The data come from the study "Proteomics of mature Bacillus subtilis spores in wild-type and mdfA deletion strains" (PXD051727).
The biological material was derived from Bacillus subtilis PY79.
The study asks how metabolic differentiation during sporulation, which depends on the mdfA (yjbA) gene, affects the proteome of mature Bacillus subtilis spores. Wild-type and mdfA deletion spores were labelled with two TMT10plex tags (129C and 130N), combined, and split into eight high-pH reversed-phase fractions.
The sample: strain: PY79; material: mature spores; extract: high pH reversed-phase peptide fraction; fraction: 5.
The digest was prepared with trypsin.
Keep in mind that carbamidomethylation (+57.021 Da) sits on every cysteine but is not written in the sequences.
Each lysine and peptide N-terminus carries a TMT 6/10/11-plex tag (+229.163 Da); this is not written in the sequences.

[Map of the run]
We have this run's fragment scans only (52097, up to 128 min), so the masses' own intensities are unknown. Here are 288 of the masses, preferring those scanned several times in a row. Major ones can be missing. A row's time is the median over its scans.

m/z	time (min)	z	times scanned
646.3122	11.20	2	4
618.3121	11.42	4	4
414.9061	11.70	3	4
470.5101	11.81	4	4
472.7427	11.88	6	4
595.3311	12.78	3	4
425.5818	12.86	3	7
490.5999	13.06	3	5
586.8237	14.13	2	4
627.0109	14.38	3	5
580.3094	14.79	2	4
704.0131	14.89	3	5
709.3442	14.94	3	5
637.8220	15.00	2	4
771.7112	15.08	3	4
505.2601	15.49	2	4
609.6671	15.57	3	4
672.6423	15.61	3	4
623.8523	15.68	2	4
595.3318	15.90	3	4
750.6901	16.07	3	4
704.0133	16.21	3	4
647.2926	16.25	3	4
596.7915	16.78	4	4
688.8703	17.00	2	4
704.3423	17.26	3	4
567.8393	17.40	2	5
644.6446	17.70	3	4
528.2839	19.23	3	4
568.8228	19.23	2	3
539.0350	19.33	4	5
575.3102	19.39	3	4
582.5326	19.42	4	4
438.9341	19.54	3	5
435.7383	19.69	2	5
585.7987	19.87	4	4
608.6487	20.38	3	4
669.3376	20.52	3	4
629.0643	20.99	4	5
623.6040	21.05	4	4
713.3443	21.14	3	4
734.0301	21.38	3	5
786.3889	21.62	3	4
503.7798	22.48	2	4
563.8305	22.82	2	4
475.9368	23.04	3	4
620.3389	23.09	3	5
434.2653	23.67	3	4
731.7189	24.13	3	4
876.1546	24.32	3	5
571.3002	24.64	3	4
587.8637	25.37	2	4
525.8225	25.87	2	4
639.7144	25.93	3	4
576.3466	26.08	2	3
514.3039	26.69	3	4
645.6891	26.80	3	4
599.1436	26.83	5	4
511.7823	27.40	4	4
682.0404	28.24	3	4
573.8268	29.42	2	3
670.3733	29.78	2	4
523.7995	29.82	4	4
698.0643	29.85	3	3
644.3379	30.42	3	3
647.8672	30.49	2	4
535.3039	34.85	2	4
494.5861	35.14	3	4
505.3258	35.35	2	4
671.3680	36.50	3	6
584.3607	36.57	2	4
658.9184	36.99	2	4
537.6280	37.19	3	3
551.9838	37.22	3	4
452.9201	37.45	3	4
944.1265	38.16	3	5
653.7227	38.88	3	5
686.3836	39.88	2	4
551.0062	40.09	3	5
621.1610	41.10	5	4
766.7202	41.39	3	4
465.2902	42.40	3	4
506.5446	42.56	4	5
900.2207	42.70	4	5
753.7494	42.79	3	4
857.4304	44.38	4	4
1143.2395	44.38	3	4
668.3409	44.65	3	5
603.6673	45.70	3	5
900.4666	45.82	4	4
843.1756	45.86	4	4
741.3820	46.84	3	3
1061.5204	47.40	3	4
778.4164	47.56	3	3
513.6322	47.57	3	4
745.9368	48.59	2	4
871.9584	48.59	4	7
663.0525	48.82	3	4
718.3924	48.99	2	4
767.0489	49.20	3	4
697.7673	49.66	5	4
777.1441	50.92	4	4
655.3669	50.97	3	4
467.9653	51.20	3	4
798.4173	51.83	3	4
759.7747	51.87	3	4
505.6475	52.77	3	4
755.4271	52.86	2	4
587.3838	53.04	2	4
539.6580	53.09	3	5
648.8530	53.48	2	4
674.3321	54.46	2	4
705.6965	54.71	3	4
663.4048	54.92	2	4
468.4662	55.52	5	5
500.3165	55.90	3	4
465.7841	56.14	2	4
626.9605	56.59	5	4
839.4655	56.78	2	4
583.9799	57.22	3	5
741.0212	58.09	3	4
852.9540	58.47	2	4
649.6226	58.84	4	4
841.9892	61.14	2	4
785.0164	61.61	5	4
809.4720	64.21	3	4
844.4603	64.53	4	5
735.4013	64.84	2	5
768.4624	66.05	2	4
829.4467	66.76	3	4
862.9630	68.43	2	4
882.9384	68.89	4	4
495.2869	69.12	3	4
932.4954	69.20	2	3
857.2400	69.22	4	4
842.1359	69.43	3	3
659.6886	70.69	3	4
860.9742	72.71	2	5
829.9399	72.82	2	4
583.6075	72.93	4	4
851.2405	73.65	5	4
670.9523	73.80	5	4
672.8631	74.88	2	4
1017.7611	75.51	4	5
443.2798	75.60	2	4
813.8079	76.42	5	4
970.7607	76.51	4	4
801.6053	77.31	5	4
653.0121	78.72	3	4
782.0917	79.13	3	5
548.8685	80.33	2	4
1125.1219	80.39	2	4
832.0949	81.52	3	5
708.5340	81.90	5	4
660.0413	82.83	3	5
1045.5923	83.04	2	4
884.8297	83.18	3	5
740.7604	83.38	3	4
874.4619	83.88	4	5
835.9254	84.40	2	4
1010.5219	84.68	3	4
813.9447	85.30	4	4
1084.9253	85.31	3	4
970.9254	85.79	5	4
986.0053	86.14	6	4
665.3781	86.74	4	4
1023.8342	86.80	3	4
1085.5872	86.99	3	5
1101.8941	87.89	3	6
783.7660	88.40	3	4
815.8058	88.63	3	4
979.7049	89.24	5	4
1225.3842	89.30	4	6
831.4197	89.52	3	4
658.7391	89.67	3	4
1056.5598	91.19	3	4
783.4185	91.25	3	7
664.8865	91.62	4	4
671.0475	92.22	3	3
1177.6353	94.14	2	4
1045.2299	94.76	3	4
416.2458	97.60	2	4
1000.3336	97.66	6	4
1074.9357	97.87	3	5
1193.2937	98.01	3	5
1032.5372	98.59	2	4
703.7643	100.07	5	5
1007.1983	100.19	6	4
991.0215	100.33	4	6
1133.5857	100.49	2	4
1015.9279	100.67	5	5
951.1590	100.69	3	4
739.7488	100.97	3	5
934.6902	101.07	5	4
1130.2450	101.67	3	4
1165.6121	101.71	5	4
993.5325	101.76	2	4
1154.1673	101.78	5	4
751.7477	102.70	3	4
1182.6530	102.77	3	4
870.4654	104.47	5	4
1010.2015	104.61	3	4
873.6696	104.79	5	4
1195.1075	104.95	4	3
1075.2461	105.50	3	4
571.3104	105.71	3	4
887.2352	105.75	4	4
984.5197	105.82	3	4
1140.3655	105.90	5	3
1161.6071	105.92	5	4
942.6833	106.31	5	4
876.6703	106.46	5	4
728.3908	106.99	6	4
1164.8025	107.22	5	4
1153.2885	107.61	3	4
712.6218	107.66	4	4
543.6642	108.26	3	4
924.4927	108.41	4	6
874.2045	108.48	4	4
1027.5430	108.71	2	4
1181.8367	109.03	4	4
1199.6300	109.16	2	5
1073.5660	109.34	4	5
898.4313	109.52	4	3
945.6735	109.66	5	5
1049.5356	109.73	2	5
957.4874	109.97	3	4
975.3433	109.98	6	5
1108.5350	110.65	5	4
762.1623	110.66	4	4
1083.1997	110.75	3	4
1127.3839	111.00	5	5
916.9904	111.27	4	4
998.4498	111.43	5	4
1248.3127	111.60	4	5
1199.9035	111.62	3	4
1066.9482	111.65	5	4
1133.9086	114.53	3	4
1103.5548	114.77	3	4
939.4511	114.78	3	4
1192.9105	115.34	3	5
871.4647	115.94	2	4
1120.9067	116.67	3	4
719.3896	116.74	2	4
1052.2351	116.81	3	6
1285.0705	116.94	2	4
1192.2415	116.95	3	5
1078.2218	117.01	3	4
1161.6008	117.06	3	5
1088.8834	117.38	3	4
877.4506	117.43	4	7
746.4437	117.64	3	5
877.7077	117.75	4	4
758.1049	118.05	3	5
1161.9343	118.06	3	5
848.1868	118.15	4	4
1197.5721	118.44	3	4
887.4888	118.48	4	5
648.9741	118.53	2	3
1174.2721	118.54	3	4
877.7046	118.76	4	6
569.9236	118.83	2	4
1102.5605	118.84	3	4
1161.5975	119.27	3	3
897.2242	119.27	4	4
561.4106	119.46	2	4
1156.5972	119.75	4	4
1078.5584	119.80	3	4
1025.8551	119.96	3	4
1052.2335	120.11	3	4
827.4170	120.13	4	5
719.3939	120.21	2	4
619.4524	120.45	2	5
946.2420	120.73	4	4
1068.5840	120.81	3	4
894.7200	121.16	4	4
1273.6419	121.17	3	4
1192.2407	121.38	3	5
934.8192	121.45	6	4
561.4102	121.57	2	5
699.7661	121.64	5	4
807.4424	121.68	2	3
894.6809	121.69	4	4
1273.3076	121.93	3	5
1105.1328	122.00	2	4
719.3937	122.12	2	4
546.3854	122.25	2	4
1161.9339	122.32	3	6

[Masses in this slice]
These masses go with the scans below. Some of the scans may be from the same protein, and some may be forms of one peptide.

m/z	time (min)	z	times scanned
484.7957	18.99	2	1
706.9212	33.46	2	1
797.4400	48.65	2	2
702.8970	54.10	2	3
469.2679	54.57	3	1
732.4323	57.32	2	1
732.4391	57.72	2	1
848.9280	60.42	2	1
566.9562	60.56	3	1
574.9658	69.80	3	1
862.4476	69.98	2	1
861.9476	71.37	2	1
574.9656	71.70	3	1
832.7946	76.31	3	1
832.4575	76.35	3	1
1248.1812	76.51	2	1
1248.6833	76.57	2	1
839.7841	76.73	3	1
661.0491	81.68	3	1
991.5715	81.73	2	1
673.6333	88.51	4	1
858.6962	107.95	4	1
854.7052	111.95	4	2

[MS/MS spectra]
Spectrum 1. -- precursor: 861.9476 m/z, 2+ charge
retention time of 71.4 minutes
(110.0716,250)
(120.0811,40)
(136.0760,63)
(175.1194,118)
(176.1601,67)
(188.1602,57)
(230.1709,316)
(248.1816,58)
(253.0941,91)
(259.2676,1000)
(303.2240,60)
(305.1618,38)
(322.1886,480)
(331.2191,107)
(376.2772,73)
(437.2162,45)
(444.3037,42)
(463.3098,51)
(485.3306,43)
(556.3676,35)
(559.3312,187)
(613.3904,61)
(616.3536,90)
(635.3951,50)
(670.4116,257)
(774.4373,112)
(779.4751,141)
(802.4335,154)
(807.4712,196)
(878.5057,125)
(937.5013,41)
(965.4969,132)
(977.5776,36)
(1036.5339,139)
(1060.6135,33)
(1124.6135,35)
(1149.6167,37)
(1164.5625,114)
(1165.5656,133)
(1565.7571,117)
Fragment annotation: y1 +R (175.1194), y2 +F (322.1886), y3 +D (437.2162), y9 (1164.5625), b1 +T (331.2191), b2 +L (444.3037), b3 +D (559.3312), b4 +G (616.3536), b5 +W (802.4335), b6 +Y (965.4969), b7 +A (1036.5339), b8 +L (1149.6167), y2-17 (305.1618), a1 (303.2240), a5 (774.4373), a6 (937.5013), int. HD (253.0941), immonium H (110.0716), immonium F (120.0811), immonium Y (136.0760), cleaved tag (230.1709), y9+i (1165.5656)
Peptide call: TLDGWYALHDFR
Reliability: 0.99
Alternatives: none close
Source protein: Coproheme decarboxylase (chdC, P39645)
Likely also present: ALAAGGHAVM(+15.99)LGSLLAGTSESPGETEIYQGRR, 4+, precursor 861.95. Ions: b3 (485.3306), b4 (556.3676), b5 (613.3904), b6 (670.4116), b7 (807.4712), b8 (878.5057), b9 (977.5776), b10 (1124.6135)

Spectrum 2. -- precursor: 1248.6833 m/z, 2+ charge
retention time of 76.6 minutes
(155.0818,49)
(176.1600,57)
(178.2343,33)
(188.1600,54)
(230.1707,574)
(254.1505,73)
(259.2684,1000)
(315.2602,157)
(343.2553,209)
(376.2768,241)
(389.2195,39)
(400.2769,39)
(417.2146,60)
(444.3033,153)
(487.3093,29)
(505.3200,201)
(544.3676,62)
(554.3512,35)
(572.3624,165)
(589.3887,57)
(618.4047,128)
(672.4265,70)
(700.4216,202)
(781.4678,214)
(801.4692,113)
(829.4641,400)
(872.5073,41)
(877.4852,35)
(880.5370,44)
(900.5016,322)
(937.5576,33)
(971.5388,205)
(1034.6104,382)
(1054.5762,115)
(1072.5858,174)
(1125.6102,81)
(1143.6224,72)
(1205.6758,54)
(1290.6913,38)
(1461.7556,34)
Fragment annotation: y1 +K (376.2768), y2 +E (505.3200), y3 +I (618.4047), y4 +Y (781.4678), y5 +V (880.5370), y6 +G (937.5576), y7 +P (1034.6104), y9 +GN (1205.6758), b1 +I (343.2553), b2 +T (444.3033), b3 +Q (572.3624), b4 +Q (700.4216), b5 +E (829.4641), b6 +A (900.5016), b7 +A (971.5388), b8 +T (1072.5858), b9 +A (1143.6224), b10 +F (1290.6913), b12 +GN (1461.7556), y2-18 (487.3093), b3-18 (554.3512), b8-18 (1054.5762), b9-18 (1125.6102), a1 (315.2602), a3 (544.3676), a4 (672.4265), a5 (801.4692), a6 (872.5073), int. PG (155.0818), int. PGV (254.1505), int. PGVY (417.2146), cleaved tag (230.1707)
Peptide call: ITQQEAATAFGNPGVYIEK with an M+1 precursor
Reliability: 0.99
Alternatives: none close
Source protein: Biotin carboxylase 1 (accC1, P49787)

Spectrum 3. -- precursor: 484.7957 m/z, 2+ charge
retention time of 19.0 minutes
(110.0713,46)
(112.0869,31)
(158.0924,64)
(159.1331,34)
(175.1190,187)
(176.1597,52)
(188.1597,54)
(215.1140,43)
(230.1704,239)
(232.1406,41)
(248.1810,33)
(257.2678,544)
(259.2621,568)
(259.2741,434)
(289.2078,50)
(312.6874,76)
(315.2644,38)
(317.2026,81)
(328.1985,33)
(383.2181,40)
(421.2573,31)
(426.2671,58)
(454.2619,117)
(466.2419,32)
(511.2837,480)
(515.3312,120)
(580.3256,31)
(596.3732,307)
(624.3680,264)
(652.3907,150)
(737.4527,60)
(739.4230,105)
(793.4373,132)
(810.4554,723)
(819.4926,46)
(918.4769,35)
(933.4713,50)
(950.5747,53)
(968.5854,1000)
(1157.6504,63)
Fragment annotation: y1 +R (175.1190), y2 +G (232.1406), y5 +GLI (515.3312), y6 +H (652.3907), b1 +S (317.2026), b2 +H (454.2619), b3 +G (511.2837), b4 +L (624.3680), b4^2 (312.6874), b5 +I (737.4527), y1-17 (158.0924), y2-17 (215.1140), y3-17 (328.1985), a1 (289.2078), a2 (426.2671), a4 (596.3732), p (968.5854), int. HGLI (421.2573), immonium H (110.0713), immonium R-17 (112.0869), cleaved tag (230.1704)
Peptide call: SHGLIGR
Reliability: 0.99
Alternatives: none close
Source protein: Coproheme decarboxylase (chdC, P39645)

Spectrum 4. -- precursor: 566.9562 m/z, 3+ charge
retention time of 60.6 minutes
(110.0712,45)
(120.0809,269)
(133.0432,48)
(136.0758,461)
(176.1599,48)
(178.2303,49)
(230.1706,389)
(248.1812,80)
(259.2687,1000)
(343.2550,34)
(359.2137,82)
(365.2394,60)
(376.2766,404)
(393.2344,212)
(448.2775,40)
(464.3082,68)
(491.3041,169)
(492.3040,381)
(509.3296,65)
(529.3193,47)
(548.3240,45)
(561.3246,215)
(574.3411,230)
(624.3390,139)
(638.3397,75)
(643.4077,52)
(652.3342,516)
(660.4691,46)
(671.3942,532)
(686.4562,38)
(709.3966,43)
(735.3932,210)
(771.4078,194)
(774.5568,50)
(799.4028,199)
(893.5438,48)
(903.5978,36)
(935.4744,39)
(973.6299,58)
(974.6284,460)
Fragment annotation: y1 +K (376.2766), y2 +D (491.3041), y3 +M(+15.99) (638.3397), y4 +P (735.3932), b1 +Y (393.2344), b2 +V (492.3040), b3 +C (652.3342), b4 +F (799.4028), y3-64 (574.3411), y4-64 (671.3942), a1 (365.2394), a2 (464.3082), a3 (624.3390), a4 (771.4078), immonium F (120.0809), immonium C(cam) (133.0432), immonium Y (136.0758), cleaved tag (230.1706)
Peptide call: YVCFYPM(+15.99)DK with an M+2 precursor
Reliability: 0.99
Alternatives: none close
Source protein: Coproheme decarboxylase (chdC, P39645)

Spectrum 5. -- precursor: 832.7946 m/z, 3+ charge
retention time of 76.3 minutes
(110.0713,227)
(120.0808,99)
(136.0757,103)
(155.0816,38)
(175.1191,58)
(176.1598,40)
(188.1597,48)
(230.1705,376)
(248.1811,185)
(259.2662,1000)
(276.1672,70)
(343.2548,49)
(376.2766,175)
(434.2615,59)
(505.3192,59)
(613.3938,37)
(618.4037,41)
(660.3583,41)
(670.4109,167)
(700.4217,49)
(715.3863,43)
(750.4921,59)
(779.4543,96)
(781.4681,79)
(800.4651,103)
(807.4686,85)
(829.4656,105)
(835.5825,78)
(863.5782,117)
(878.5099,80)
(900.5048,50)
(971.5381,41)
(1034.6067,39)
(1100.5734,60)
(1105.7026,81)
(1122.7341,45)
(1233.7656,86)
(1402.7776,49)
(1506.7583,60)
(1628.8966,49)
Fragment annotation: y1 +K (376.2766), y2 +E (505.3192), y3 +I (618.4037), y4 +Y (781.4681), y7 +PGV (1034.6067), b1 +I (343.2548), b4 +TQQ (700.4217), b5 +E (829.4656), b6 +A (900.5048), b7 +A (971.5381), immonium F (120.0808), immonium Y (136.0757), cleaved tag (230.1705)
Peptide call: ITQQEAATAFGNPGVYIEK with an M+1 precursor
Reliability: 0.98
Alternatives: none close
Source protein: Biotin carboxylase 1 (accC1, P49787)

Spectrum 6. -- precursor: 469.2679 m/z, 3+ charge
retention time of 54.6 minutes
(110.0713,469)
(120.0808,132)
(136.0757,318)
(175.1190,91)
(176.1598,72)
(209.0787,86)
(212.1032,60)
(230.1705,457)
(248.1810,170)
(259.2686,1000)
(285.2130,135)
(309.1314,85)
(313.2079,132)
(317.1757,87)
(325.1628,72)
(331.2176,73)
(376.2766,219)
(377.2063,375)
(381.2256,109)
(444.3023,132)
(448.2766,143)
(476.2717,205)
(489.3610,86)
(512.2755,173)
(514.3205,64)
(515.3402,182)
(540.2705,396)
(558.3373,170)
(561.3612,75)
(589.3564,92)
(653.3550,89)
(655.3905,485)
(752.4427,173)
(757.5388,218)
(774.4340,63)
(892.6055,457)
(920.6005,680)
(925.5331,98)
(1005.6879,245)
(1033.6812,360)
Fragment annotation: y1 +R (175.1190), y6 (558.3373), y7 +P (655.3905), y8 +P (752.4427), b1 +M(+15.99) (377.2063), b2 +Y (540.2705), b3 +L (653.3550), b2-64 (476.2717), b3-64 (589.3564), a2 (512.2755), int. PGG (212.1032), immonium Y (136.0757), cleaved tag (230.1705)
Peptide call: M(+15.99)YLPPGGLGVR with an M+1 precursor
Reliability: 0.99
Alternatives: none close
Source protein: Biotin carboxylase 1 (accC1, P49787)

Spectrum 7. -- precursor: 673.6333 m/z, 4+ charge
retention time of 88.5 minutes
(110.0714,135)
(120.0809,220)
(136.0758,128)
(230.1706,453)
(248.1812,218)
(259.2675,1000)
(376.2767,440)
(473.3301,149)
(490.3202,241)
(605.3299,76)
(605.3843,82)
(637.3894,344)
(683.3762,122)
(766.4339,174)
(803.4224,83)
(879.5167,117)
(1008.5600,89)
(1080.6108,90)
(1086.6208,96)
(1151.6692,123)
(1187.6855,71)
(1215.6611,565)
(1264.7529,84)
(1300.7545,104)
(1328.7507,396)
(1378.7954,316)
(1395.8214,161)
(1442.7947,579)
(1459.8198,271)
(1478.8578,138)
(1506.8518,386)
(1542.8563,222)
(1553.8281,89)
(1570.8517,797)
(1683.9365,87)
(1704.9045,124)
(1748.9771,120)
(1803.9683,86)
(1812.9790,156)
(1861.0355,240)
Fragment annotation: y1 +K (376.2767), y2 +N (490.3202), y3 +F (637.3894), y4 +E (766.4339), y5 +L (879.5167), y6 +E (1008.5600), b7 (1086.6208), b8 +E (1215.6611), b9 +L (1328.7507), b10 +N (1442.7947), b11 +Q (1570.8517), b12 +I (1683.9365), b13 +E (1812.9790), b8-64 (1151.6692), b9-64 (1264.7529), b10-64 (1378.7954), b11-64 (1506.8518), b11-17 (1553.8281), b13-64 (1748.9771), a9 (1300.7545), a11 (1542.8563), immonium F (120.0809), cleaved tag (230.1706)
Peptide call: ILRPTM(+15.99)EELNQIELEFNK
Reliability: 0.90
Alternatives: none close
Source protein: Coproheme decarboxylase (chdC, P39645)

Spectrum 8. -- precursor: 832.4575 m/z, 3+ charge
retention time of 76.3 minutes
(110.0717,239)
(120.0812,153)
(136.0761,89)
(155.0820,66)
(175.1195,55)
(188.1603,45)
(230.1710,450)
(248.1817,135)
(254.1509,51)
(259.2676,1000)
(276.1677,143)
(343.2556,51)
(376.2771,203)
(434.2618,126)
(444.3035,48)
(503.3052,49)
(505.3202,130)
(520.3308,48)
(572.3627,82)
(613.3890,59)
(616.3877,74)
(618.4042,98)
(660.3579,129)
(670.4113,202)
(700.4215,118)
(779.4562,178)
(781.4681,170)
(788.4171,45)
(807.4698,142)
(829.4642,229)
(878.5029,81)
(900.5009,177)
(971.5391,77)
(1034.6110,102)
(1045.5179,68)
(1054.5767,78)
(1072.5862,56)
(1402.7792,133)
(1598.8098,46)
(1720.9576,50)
Fragment annotation: y1 +K (376.2771), y2 +E (505.3202), y3 +I (618.4042), y4 +Y (781.4681), y7 +PGV (1034.6110), b1 +I (343.2556), b2 +T (444.3035), b3 +Q (572.3627), b4 +Q (700.4215), b5 +E (829.4642), b6 +A (900.5009), b7 +A (971.5391), b8 +T (1072.5862), b8-18 (1054.5767), b14-17 (1598.8098), int. PGV (254.1509), immonium F (120.0812), immonium Y (136.0761), cleaved tag (230.1710)
Peptide call: ITQQEAATAFGNPGVYIEK
Reliability: 0.99
Alternatives: none close
Source protein: Biotin carboxylase 1 (accC1, P49787)

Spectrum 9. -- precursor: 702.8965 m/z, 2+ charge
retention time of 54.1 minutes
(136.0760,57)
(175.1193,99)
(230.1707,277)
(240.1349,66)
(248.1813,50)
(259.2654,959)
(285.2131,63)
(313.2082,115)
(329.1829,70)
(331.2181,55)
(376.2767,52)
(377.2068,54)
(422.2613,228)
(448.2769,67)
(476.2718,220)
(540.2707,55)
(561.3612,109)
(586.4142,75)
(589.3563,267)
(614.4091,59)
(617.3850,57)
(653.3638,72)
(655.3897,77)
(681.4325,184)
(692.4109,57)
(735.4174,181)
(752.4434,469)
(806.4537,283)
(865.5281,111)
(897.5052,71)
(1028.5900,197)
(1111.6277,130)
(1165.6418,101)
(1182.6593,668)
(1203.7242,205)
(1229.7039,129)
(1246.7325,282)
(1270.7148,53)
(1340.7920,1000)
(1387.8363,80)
Fragment annotation: y1 +R (175.1193), y7 (655.3897), y8 +P (752.4434), y9 +L (865.5281), y10 +Y (1028.5900), b1 +M(+15.99) (377.2068), b2 +Y (540.2707), y8-17 (735.4174), b2-64 (476.2718), b3-64 (589.3563), b7-64 (897.5052), immonium Y (136.0760), cleaved tag (230.1707)
Peptide call: M(+15.99)YLPPGGLGVR
Reliability: 0.99
Alternatives: none close
Source protein: Biotin carboxylase 1 (accC1, P49787)

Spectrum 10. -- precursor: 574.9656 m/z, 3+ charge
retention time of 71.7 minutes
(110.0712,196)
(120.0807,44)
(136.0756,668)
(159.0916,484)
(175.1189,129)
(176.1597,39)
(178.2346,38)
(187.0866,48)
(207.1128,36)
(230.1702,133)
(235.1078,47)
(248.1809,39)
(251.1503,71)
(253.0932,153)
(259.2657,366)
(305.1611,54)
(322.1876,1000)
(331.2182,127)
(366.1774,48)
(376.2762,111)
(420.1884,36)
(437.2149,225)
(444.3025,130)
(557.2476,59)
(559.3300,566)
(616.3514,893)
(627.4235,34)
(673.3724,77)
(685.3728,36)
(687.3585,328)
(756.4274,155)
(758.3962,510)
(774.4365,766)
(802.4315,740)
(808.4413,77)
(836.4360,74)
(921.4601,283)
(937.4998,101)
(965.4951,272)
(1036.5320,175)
Same neutral mass as scan 1, at another charge and at about the same time. Shared peaks include that scan's b3, b4, b5, b6, b7, y1, y2 and y3.
Fragment annotation: y1 +R (175.1189), y2 +F (322.1876), y3 +D (437.2149), y5 +LH (687.3585), y6 +A (758.3962), y7 +Y (921.4601), b1 +T (331.2182), b2 +L (444.3025), b3 +D (559.3300), b4 +G (616.3514), b5 +W (802.4315), b6 +Y (965.4951), b7 +A (1036.5320), y2-17 (305.1611), y3-17 (420.1884), y4-17 (557.2476), a5 (774.4365), a6 (937.4998), int. YA-28 (207.1128), int. YA (235.1078), int. LH (251.1503), int. HD (253.0932), int. LHD (366.1774), immonium H (110.0712), immonium F (120.0807), immonium Y (136.0756), immonium W (159.0916), cleaved tag (230.1702)
Peptide call: TLDGWYALHDFR
Reliability: 0.99
Alternatives: none close
Source protein: Coproheme decarboxylase (chdC, P39645)

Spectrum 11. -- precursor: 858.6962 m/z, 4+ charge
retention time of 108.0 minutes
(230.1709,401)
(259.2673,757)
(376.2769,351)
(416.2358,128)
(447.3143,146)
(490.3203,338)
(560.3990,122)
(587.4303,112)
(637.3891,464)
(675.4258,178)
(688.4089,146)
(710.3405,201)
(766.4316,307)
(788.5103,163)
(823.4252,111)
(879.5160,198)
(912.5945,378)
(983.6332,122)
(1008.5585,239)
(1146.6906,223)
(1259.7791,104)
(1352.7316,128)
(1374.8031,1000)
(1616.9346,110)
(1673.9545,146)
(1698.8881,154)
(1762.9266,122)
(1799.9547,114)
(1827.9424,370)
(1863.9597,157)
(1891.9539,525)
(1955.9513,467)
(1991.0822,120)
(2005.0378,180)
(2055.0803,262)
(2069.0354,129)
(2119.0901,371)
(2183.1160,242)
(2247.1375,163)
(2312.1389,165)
Fragment annotation: y1 +K (376.2769), y2 +N (490.3203), y3 +F (637.3891), y4 +E (766.4316), y5 +L (879.5160), y6 +E (1008.5585), b2 +AD (416.2358), b9 (1352.7316), b14 (1955.9513), b15 +L (2069.0354), b14-64 (1891.9539), b15-64 (2005.0378), b16-64 (2119.0901), b17-64 (2247.1375), cleaved tag (230.1709)
Peptide call: ADFM(+31.99)LMILRPTM(+15.99)EELNQIELEFNK
Reliability: 0.15
Alternatives: ADFMLM(+31.99)ILRPTM(+15.99)EELNQIELEFNK (0.15); ADFM(+31.99)LM(+15.99)ILRPTMEELNQIELEFNK (0.05)
Source protein: Coproheme decarboxylase (chdC, P39645), if the peptide is right

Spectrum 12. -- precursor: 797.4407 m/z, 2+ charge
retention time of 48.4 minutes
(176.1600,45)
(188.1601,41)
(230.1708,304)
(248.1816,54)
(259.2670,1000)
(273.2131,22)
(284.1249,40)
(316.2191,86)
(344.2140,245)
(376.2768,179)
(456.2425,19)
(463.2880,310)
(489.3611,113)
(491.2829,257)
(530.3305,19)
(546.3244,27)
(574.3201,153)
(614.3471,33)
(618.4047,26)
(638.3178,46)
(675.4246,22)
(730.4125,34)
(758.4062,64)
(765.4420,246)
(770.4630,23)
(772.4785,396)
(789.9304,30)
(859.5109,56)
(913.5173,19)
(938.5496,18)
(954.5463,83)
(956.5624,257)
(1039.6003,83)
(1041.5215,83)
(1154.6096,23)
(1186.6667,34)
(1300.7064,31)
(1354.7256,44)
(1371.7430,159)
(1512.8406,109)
Fragment annotation: y1 +K (376.2768), y2 +I (489.3611), y3 +E (618.4047), y4 +G (675.4246), y5 +P (772.4785), y6 +S (859.5109), y7 +P (956.5624), b1 +N (344.2140), b2 +F (491.2829), b3 +M(+15.99) (638.3178), y7-18 (938.5496), y8-64 (1039.6003), y9-64 (1186.6667), b3-64 (574.3201), b5-64 (758.4062), b8-64 (1041.5215), b9-64 (1154.6096), a1 (316.2191), a2 (463.2880), p-64^2 (765.4420), int. PGE (284.1249), cleaved tag (230.1708)
Peptide call: NFM(+15.99)PSPGEIK
Reliability: 0.99
Alternatives: none close
Source protein: Biotin carboxylase 1 (accC1, P49787)

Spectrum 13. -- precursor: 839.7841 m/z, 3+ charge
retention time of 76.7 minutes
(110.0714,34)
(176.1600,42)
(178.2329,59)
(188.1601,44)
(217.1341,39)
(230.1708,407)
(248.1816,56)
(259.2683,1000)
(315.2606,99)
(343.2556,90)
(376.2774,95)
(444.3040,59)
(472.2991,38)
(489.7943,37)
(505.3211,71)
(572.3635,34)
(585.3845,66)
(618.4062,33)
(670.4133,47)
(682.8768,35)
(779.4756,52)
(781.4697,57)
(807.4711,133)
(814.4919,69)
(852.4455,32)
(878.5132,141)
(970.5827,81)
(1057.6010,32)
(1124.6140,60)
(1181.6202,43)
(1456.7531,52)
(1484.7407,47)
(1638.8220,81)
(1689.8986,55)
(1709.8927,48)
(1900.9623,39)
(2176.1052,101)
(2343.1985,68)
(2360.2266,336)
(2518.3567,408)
Fragment annotation: nothing assigned
Peptide call: no reliable match

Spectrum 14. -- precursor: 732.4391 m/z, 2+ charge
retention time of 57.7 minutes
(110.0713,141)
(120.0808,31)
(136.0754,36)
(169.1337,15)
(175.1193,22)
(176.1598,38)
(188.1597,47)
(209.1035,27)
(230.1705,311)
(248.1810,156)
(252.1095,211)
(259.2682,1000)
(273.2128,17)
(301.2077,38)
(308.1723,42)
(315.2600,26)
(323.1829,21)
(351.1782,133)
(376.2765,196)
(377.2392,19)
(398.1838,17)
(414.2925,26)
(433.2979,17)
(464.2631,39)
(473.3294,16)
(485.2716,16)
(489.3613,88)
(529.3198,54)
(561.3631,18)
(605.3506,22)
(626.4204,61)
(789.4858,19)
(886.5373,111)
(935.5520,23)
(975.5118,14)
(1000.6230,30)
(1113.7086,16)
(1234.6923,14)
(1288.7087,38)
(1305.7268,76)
Fragment annotation: y1 +K (376.2765), y2 +I (489.3613), y6 (935.5520), b1 +A (301.2077), b2 +I (414.2925), b3 +N(+0.98) (529.3198), b7 (975.5118), a1 (273.2128), immonium F (120.0808), cleaved tag (230.1705)
Peptide call: AIN(+0.98)GQFNIK
Reliability: 0.65
Alternatives: none close
Source protein: Sensor histidine kinase YdfH (ydfH, P96685), if the peptide is right

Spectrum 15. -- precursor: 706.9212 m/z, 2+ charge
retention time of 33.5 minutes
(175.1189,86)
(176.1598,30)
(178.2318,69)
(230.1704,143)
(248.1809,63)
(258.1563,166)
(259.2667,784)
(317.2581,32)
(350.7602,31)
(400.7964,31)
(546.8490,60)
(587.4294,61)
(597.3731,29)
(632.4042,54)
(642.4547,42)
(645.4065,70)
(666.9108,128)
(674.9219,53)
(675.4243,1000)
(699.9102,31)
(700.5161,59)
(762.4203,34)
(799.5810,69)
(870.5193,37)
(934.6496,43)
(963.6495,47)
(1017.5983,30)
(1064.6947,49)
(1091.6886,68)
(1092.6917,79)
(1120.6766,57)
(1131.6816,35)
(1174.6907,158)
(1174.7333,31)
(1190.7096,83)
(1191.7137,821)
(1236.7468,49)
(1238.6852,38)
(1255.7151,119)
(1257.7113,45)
Fragment annotation: y1 +R (175.1189), b1 +K (587.4294), b2 +L (700.5161), b3 +V (799.5810), b5 +YE (1091.6886), y2-64 (258.1563), y6-64 (762.4203), b6-64 (1174.7333), p-64^2 (674.9219), cleaved tag (230.1704), b5+i (1092.6917)
Peptide call: KLVYEM(+15.99)R
Reliability: 0.90
Alternatives: none close
Source protein: Coproheme decarboxylase (chdC, P39645)

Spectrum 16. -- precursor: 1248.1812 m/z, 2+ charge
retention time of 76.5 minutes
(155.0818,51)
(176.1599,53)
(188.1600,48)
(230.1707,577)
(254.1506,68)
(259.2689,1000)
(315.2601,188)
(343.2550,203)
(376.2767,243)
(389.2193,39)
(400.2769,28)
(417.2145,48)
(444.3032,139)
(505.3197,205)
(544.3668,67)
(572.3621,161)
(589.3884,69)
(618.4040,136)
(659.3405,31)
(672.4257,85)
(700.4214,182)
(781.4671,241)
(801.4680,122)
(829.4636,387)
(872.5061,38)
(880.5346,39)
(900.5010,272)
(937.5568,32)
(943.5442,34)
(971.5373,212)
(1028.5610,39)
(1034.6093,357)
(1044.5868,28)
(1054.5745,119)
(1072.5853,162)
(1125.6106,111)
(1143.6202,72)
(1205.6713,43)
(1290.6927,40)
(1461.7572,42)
Same neutral mass as scan 8, in a different charge state and at about the same time. Shared peaks include scan 8's b6, b7, b8, y1, y2, y3, y4 and y7.
Fragment annotation: y1 +K (376.2767), y2 +E (505.3197), y3 +I (618.4040), y4 +Y (781.4671), y5 +V (880.5346), y6 +G (937.5568), y7 +P (1034.6093), y9 +GN (1205.6713), b1 +I (343.2550), b2 +T (444.3032), b3 +Q (572.3621), b4 +Q (700.4214), b5 +E (829.4636), b6 +A (900.5010), b7 +A (971.5373), b8 +T (1072.5853), b9 +A (1143.6202), b10 +F (1290.6927), b12 +GN (1461.7572), b8-18 (1054.5745), b9-18 (1125.6106), a1 (315.2601), a3 (544.3668), a4 (672.4257), a5 (801.4680), a6 (872.5061), a7 (943.5442), a8 (1044.5868), int. PG (155.0818), int. PGV (254.1506), int. PGVY (417.2145), int. PGVYIE (659.3405), cleaved tag (230.1707)
Peptide call: ITQQEAATAFGNPGVYIEK
Reliability: 0.99
Alternatives: none close
Source protein: Biotin carboxylase 1 (accC1, P49787)

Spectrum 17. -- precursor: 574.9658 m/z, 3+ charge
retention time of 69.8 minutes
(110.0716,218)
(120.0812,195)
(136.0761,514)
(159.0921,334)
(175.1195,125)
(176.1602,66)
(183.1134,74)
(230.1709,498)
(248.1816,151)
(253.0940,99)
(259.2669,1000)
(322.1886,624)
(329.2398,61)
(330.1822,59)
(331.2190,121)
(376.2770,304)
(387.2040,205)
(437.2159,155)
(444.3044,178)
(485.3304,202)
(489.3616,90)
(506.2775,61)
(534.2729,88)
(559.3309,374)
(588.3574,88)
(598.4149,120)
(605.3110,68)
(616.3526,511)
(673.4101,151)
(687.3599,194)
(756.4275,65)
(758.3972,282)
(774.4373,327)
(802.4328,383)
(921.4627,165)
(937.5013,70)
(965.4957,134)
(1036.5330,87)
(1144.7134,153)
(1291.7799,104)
Same precursor as scan 10, but 2 min earlier. Shared peaks include scan 10's b6, b7, y1, y2, y3, y5, y6 and y7.
Fragment annotation: y1 +R (175.1195), y2 +F (322.1886), y3 +D (437.2159), y5 +LH (687.3599), y6 +A (758.3972), y7 +Y (921.4627), b1 +T (331.2190), b2 +L (444.3044), b3 +D (559.3309), b4 +G (616.3526), b5 +W (802.4328), b6 +Y (965.4957), b7 +A (1036.5330), a4 (588.3574), a5 (774.4373), a6 (937.5013), int. HD (253.0940), int. WYAL (534.2729), immonium H (110.0716), immonium F (120.0812), immonium Y (136.0761), immonium W (159.0921), cleaved tag (230.1709)
Peptide call: TLDGWYALHDFR
Reliability: 0.99
Alternatives: none close
Source protein: Coproheme decarboxylase (chdC, P39645)

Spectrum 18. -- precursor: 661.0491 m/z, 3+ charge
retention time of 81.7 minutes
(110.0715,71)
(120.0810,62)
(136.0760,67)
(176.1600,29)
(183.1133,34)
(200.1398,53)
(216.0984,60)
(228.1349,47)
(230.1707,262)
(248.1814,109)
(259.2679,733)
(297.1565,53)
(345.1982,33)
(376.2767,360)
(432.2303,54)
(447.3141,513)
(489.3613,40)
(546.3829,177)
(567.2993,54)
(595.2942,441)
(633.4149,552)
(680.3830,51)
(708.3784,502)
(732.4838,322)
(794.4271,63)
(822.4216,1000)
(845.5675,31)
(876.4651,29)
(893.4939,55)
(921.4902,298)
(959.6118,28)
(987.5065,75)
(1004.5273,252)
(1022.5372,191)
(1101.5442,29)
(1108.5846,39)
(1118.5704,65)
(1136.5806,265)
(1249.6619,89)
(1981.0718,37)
Fragment annotation: y1 +K (376.2767), y2 +A (447.3141), y3 +V (546.3829), y4 +S (633.4149), y5 +V (732.4838), y6 +I (845.5675), y7 +N (959.6118), b1 +D (345.1982), b2 +S (432.2303), b3 +Y (595.2942), b4 +L (708.3784), b5 +N (822.4216), b6 +V (921.4902), b7 +T (1022.5372), b8 +N (1136.5806), b9 +I (1249.6619), b7-18 (1004.5273), b8-18 (1118.5704), a3 (567.2993), a4 (680.3830), a5 (794.4271), a6 (893.4939), a8 (1108.5846), int. LN-28 (200.1398), int. TN (216.0984), int. LN (228.1349), immonium Y (136.0760), cleaved tag (230.1707)
Peptide call: DSYLNVTNIVSVAK
Reliability: 0.99
Alternatives: none close
Source protein: Biotin carboxylase 1 (accC1, P49787)

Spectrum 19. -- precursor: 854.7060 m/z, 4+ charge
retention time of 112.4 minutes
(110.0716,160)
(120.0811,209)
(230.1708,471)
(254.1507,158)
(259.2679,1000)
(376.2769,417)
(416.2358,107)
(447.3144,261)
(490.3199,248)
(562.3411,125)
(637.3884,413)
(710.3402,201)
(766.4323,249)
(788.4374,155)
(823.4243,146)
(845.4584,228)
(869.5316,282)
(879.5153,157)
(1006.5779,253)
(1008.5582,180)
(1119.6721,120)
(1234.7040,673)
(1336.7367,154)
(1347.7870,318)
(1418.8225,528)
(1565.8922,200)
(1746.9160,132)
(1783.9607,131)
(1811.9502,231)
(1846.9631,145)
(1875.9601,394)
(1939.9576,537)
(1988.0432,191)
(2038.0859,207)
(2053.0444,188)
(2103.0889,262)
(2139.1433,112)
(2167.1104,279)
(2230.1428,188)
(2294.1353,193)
Against scan 7, the neutral mass is about 724.29 Da heavier. The peaks in common include scan 7's y1, y2, y3, y4, y5 and y6. Moved by the same mass: that scan's b8 to 1939.9576 (b14 here), b9 to 2053.0444 (b15 here).
Fragment annotation: y1 +K (376.2769), y2 +N (490.3199), y3 +F (637.3884), y4 +E (766.4323), y5 +L (879.5153), y6 +E (1008.5582), b2 +AD (416.2358), b4 +FM(+15.99) (710.3402), b5 +L (823.4243), b9 (1336.7367), b14 (1939.9576), b15 +L (2053.0444), b13-64 (1746.9160), b14-64 (1875.9601), b16-64 (2103.0889), immonium F (120.0811), cleaved tag (230.1708)
Peptide call: ADFM(+15.99)LMILRPTM(+15.99)EELNQIELEFNK
Reliability: 0.70
Alternatives: ADFM(+15.99)LM(+15.99)ILRPTMEELNQIELEFNK (0.20)
Source protein: Coproheme decarboxylase (chdC, P39645)
Likely also present: LIGELNHIDLAFLPIGDNFTM(+15.99)GPEDAK, 4+, precursor 854.46. Ions: y2 (447.3144), y3 (562.3411), y5 (788.4374), y6 (845.4584), b6 (869.5316), b8 (1119.6721), b9 (1234.7040), b10 (1347.7870), b11 (1418.8225), b12 (1565.8922)

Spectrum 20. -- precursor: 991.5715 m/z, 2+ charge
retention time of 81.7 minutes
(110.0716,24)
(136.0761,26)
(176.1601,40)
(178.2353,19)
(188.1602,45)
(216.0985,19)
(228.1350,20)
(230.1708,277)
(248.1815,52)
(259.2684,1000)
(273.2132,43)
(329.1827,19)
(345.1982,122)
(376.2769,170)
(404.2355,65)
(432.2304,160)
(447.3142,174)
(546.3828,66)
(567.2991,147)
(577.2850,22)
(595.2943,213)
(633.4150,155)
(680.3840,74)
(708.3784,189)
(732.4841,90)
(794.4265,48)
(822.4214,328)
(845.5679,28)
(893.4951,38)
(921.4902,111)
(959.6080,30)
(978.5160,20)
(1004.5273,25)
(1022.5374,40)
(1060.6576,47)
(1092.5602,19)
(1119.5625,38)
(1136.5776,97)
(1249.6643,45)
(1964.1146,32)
Fragment annotation: y1 +K (376.2769), y2 +A (447.3142), y3 +V (546.3828), y4 +S (633.4150), y5 +V (732.4841), y6 +I (845.5679), y7 +N (959.6080), y8 +T (1060.6576), b1 +D (345.1982), b2 +S (432.2304), b3 +Y (595.2943), b4 +L (708.3784), b5 +N (822.4214), b6 +V (921.4902), b7 +T (1022.5374), b8 +N (1136.5776), b9 +I (1249.6643), b3-18 (577.2850), b7-18 (1004.5273), b8-17 (1119.5625), a2 (404.2355), a3 (567.2991), a4 (680.3840), a5 (794.4265), a6 (893.4951), int. TN (216.0985), int. LN (228.1350), int. TNI (329.1827), immonium Y (136.0761), cleaved tag (230.1708)
Peptide call: DSYLNVTNIVSVAK with an M+1 precursor
Reliability: 0.99
Alternatives: none close
Source protein: Biotin carboxylase 1 (accC1, P49787)

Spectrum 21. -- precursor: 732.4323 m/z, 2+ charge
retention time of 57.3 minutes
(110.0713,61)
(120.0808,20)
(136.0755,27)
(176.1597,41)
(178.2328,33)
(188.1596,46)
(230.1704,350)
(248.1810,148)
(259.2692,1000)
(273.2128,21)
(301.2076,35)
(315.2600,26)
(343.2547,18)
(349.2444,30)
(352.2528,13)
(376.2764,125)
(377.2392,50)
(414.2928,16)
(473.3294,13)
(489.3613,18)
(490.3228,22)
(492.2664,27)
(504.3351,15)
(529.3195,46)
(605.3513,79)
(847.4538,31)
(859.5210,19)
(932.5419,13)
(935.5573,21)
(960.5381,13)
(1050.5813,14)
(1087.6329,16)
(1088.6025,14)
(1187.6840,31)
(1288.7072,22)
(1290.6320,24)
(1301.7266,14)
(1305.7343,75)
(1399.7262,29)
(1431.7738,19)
Fragment annotation: y1 +K (376.2764), y2 +I (489.3613), y6 (935.5573), y7 +N(+0.98) (1050.5813), b1 +A (301.2076), b2 +I (414.2928), b3 +N(+0.98) (529.3195), b8 (1088.6025), a1 (273.2128), immonium F (120.0808), cleaved tag (230.1704)
Peptide call: AIN(+0.98)GQFNIK
Reliability: 0.70
Alternatives: none close
Source protein: Sensor histidine kinase YdfH (ydfH, P96685), if the peptide is right

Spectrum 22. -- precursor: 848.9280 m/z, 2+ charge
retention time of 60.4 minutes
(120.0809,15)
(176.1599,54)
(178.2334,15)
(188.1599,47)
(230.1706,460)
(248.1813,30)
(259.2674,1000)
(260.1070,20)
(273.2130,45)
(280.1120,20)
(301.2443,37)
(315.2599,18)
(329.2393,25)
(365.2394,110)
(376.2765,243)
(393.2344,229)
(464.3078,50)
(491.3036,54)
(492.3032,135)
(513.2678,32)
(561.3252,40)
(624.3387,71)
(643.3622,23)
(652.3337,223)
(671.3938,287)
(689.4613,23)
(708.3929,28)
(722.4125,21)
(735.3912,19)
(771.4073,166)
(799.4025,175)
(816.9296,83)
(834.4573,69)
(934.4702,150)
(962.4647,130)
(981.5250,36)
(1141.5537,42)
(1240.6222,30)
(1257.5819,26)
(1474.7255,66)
Fragment annotation: y1 +K (376.2765), y2 +D (491.3036), y4 +PM(+15.99) (735.3912), b1 +Y (393.2344), b2 +V (492.3032), b3 +C (652.3337), b4 +F (799.4025), b5 +Y (962.4647), y4-64 (671.3938), y5-64 (834.4573), y6-64 (981.5250), y7-64 (1141.5537), y8-64 (1240.6222), b8-64 (1257.5819), a1 (365.2394), a2 (464.3078), a3 (624.3387), a4 (771.4073), a5 (934.4702), p-64^2 (816.9296), immonium F (120.0809), cleaved tag (230.1706)
Peptide call: YVCFYPM(+15.99)DK
Reliability: 0.99
Alternatives: none close
Source protein: Coproheme decarboxylase (chdC, P39645)

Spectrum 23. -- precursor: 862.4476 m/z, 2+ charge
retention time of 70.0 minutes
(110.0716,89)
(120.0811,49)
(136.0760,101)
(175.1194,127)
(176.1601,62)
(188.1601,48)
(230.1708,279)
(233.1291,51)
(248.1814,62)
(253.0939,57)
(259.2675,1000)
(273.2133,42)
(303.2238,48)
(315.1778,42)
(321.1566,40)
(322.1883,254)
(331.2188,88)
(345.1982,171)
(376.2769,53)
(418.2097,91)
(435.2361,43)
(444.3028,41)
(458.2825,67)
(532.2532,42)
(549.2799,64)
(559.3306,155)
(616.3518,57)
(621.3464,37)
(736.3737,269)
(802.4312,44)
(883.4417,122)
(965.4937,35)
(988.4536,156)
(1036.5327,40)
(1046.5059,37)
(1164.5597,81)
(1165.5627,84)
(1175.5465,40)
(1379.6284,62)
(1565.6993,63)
Fragment annotation: y1 +R (175.1194), y2 +F (322.1883), y9 (1164.5597), b1 +T (331.2188), b2 +L (444.3028), b3 +D (559.3306), b4 +G (616.3518), b5 +W (802.4312), b6 +Y (965.4937), b7 +A (1036.5327), a1 (303.2238), immonium H (110.0716), immonium F (120.0811), immonium Y (136.0760), cleaved tag (230.1708), y9+i (1165.5627)
Peptide call: TLDGWYALHDFR with an M+1 precursor
Reliability: 0.99
Alternatives: none close
Source protein: Coproheme decarboxylase (chdC, P39645)

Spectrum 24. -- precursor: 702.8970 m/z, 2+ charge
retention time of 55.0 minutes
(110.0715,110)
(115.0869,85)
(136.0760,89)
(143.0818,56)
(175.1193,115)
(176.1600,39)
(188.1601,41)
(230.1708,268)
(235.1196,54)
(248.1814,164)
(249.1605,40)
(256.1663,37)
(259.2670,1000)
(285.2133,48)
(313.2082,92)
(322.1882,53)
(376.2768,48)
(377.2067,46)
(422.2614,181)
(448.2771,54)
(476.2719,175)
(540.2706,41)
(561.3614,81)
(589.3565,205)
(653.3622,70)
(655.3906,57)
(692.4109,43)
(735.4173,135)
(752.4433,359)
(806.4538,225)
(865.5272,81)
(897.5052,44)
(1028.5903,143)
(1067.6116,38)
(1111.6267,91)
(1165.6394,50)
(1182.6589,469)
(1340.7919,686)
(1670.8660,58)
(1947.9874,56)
Same precursor as scan 9. Shared peaks include that scan's b1, b2, y1, y7, y8, y9 and y10.
Fragment annotation: y1 +R (175.1193), y7 (655.3906), y8 +P (752.4433), y9 +L (865.5272), y10 +Y (1028.5903), b1 +M(+15.99) (377.2067), b2 +Y (540.2706), y8-17 (735.4173), b2-64 (476.2719), b3-64 (589.3565), b7-64 (897.5052), b9-64 (1067.6116), immonium Y (136.0760), cleaved tag (230.1708)
Peptide call: M(+15.99)YLPPGGLGVR
Reliability: 0.99
Alternatives: none close
Source protein: Biotin carboxylase 1 (accC1, P49787)

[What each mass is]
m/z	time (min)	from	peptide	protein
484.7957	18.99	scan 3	SHGLIGR	chdC
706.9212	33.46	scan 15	KLVYEM(+15.99)R	chdC
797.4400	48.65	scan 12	NFM(+15.99)PSPGEIK	accC1
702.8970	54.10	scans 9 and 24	M(+15.99)YLPPGGLGVR	accC1
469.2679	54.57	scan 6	M(+15.99)YLPPGGLGVR with an M+1 precursor	accC1
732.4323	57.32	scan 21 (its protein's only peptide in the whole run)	AIN(+0.98)GQFNIK (uncertain)	ydfH, if the peptide is right (rests on one peptide)
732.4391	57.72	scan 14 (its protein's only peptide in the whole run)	AIN(+0.98)GQFNIK (uncertain)	ydfH, if the peptide is right (rests on one peptide)
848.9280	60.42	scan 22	YVCFYPM(+15.99)DK	chdC
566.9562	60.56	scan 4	YVCFYPM(+15.99)DK with an M+2 precursor	chdC
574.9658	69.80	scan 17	TLDGWYALHDFR	chdC
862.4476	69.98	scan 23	TLDGWYALHDFR with an M+1 precursor	chdC
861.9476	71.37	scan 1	TLDGWYALHDFR	chdC
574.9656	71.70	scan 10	TLDGWYALHDFR	chdC
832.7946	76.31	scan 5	ITQQEAATAFGNPGVYIEK with an M+1 precursor	accC1
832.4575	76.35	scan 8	ITQQEAATAFGNPGVYIEK	accC1
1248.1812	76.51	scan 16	ITQQEAATAFGNPGVYIEK	accC1
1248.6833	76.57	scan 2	ITQQEAATAFGNPGVYIEK with an M+1 precursor	accC1
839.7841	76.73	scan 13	unknown	-
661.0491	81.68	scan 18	DSYLNVTNIVSVAK	accC1
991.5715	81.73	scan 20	DSYLNVTNIVSVAK with an M+1 precursor	accC1
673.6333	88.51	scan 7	ILRPTM(+15.99)EELNQIELEFNK	chdC
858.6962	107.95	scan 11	ADFM(+31.99)LMILRPTM(+15.99)EELNQIELEFNK (only a guess)	chdC, if the peptide is right
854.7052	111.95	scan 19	ADFM(+15.99)LMILRPTM(+15.99)EELNQIELEFNK (site uncertain)	chdC

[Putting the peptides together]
- Scans 1, 3, 4, 7, 10, 15, 17, 19, 22 and 23: 6 peptides of Coproheme decarboxylase (chdC, P39645). These scans cover residues 13-24, 74-97, 146-154, 176-182 and 217-223 of its 254 residues. Scan 11 may belong here too.
- Scans 2, 5, 6, 8, 9, 12, 16, 18, 20 and 24: 4 peptides of Biotin carboxylase 1 (accC1, P49787). These scans cover residues 58-71, 183-201 and 348-368 of its 450 residues.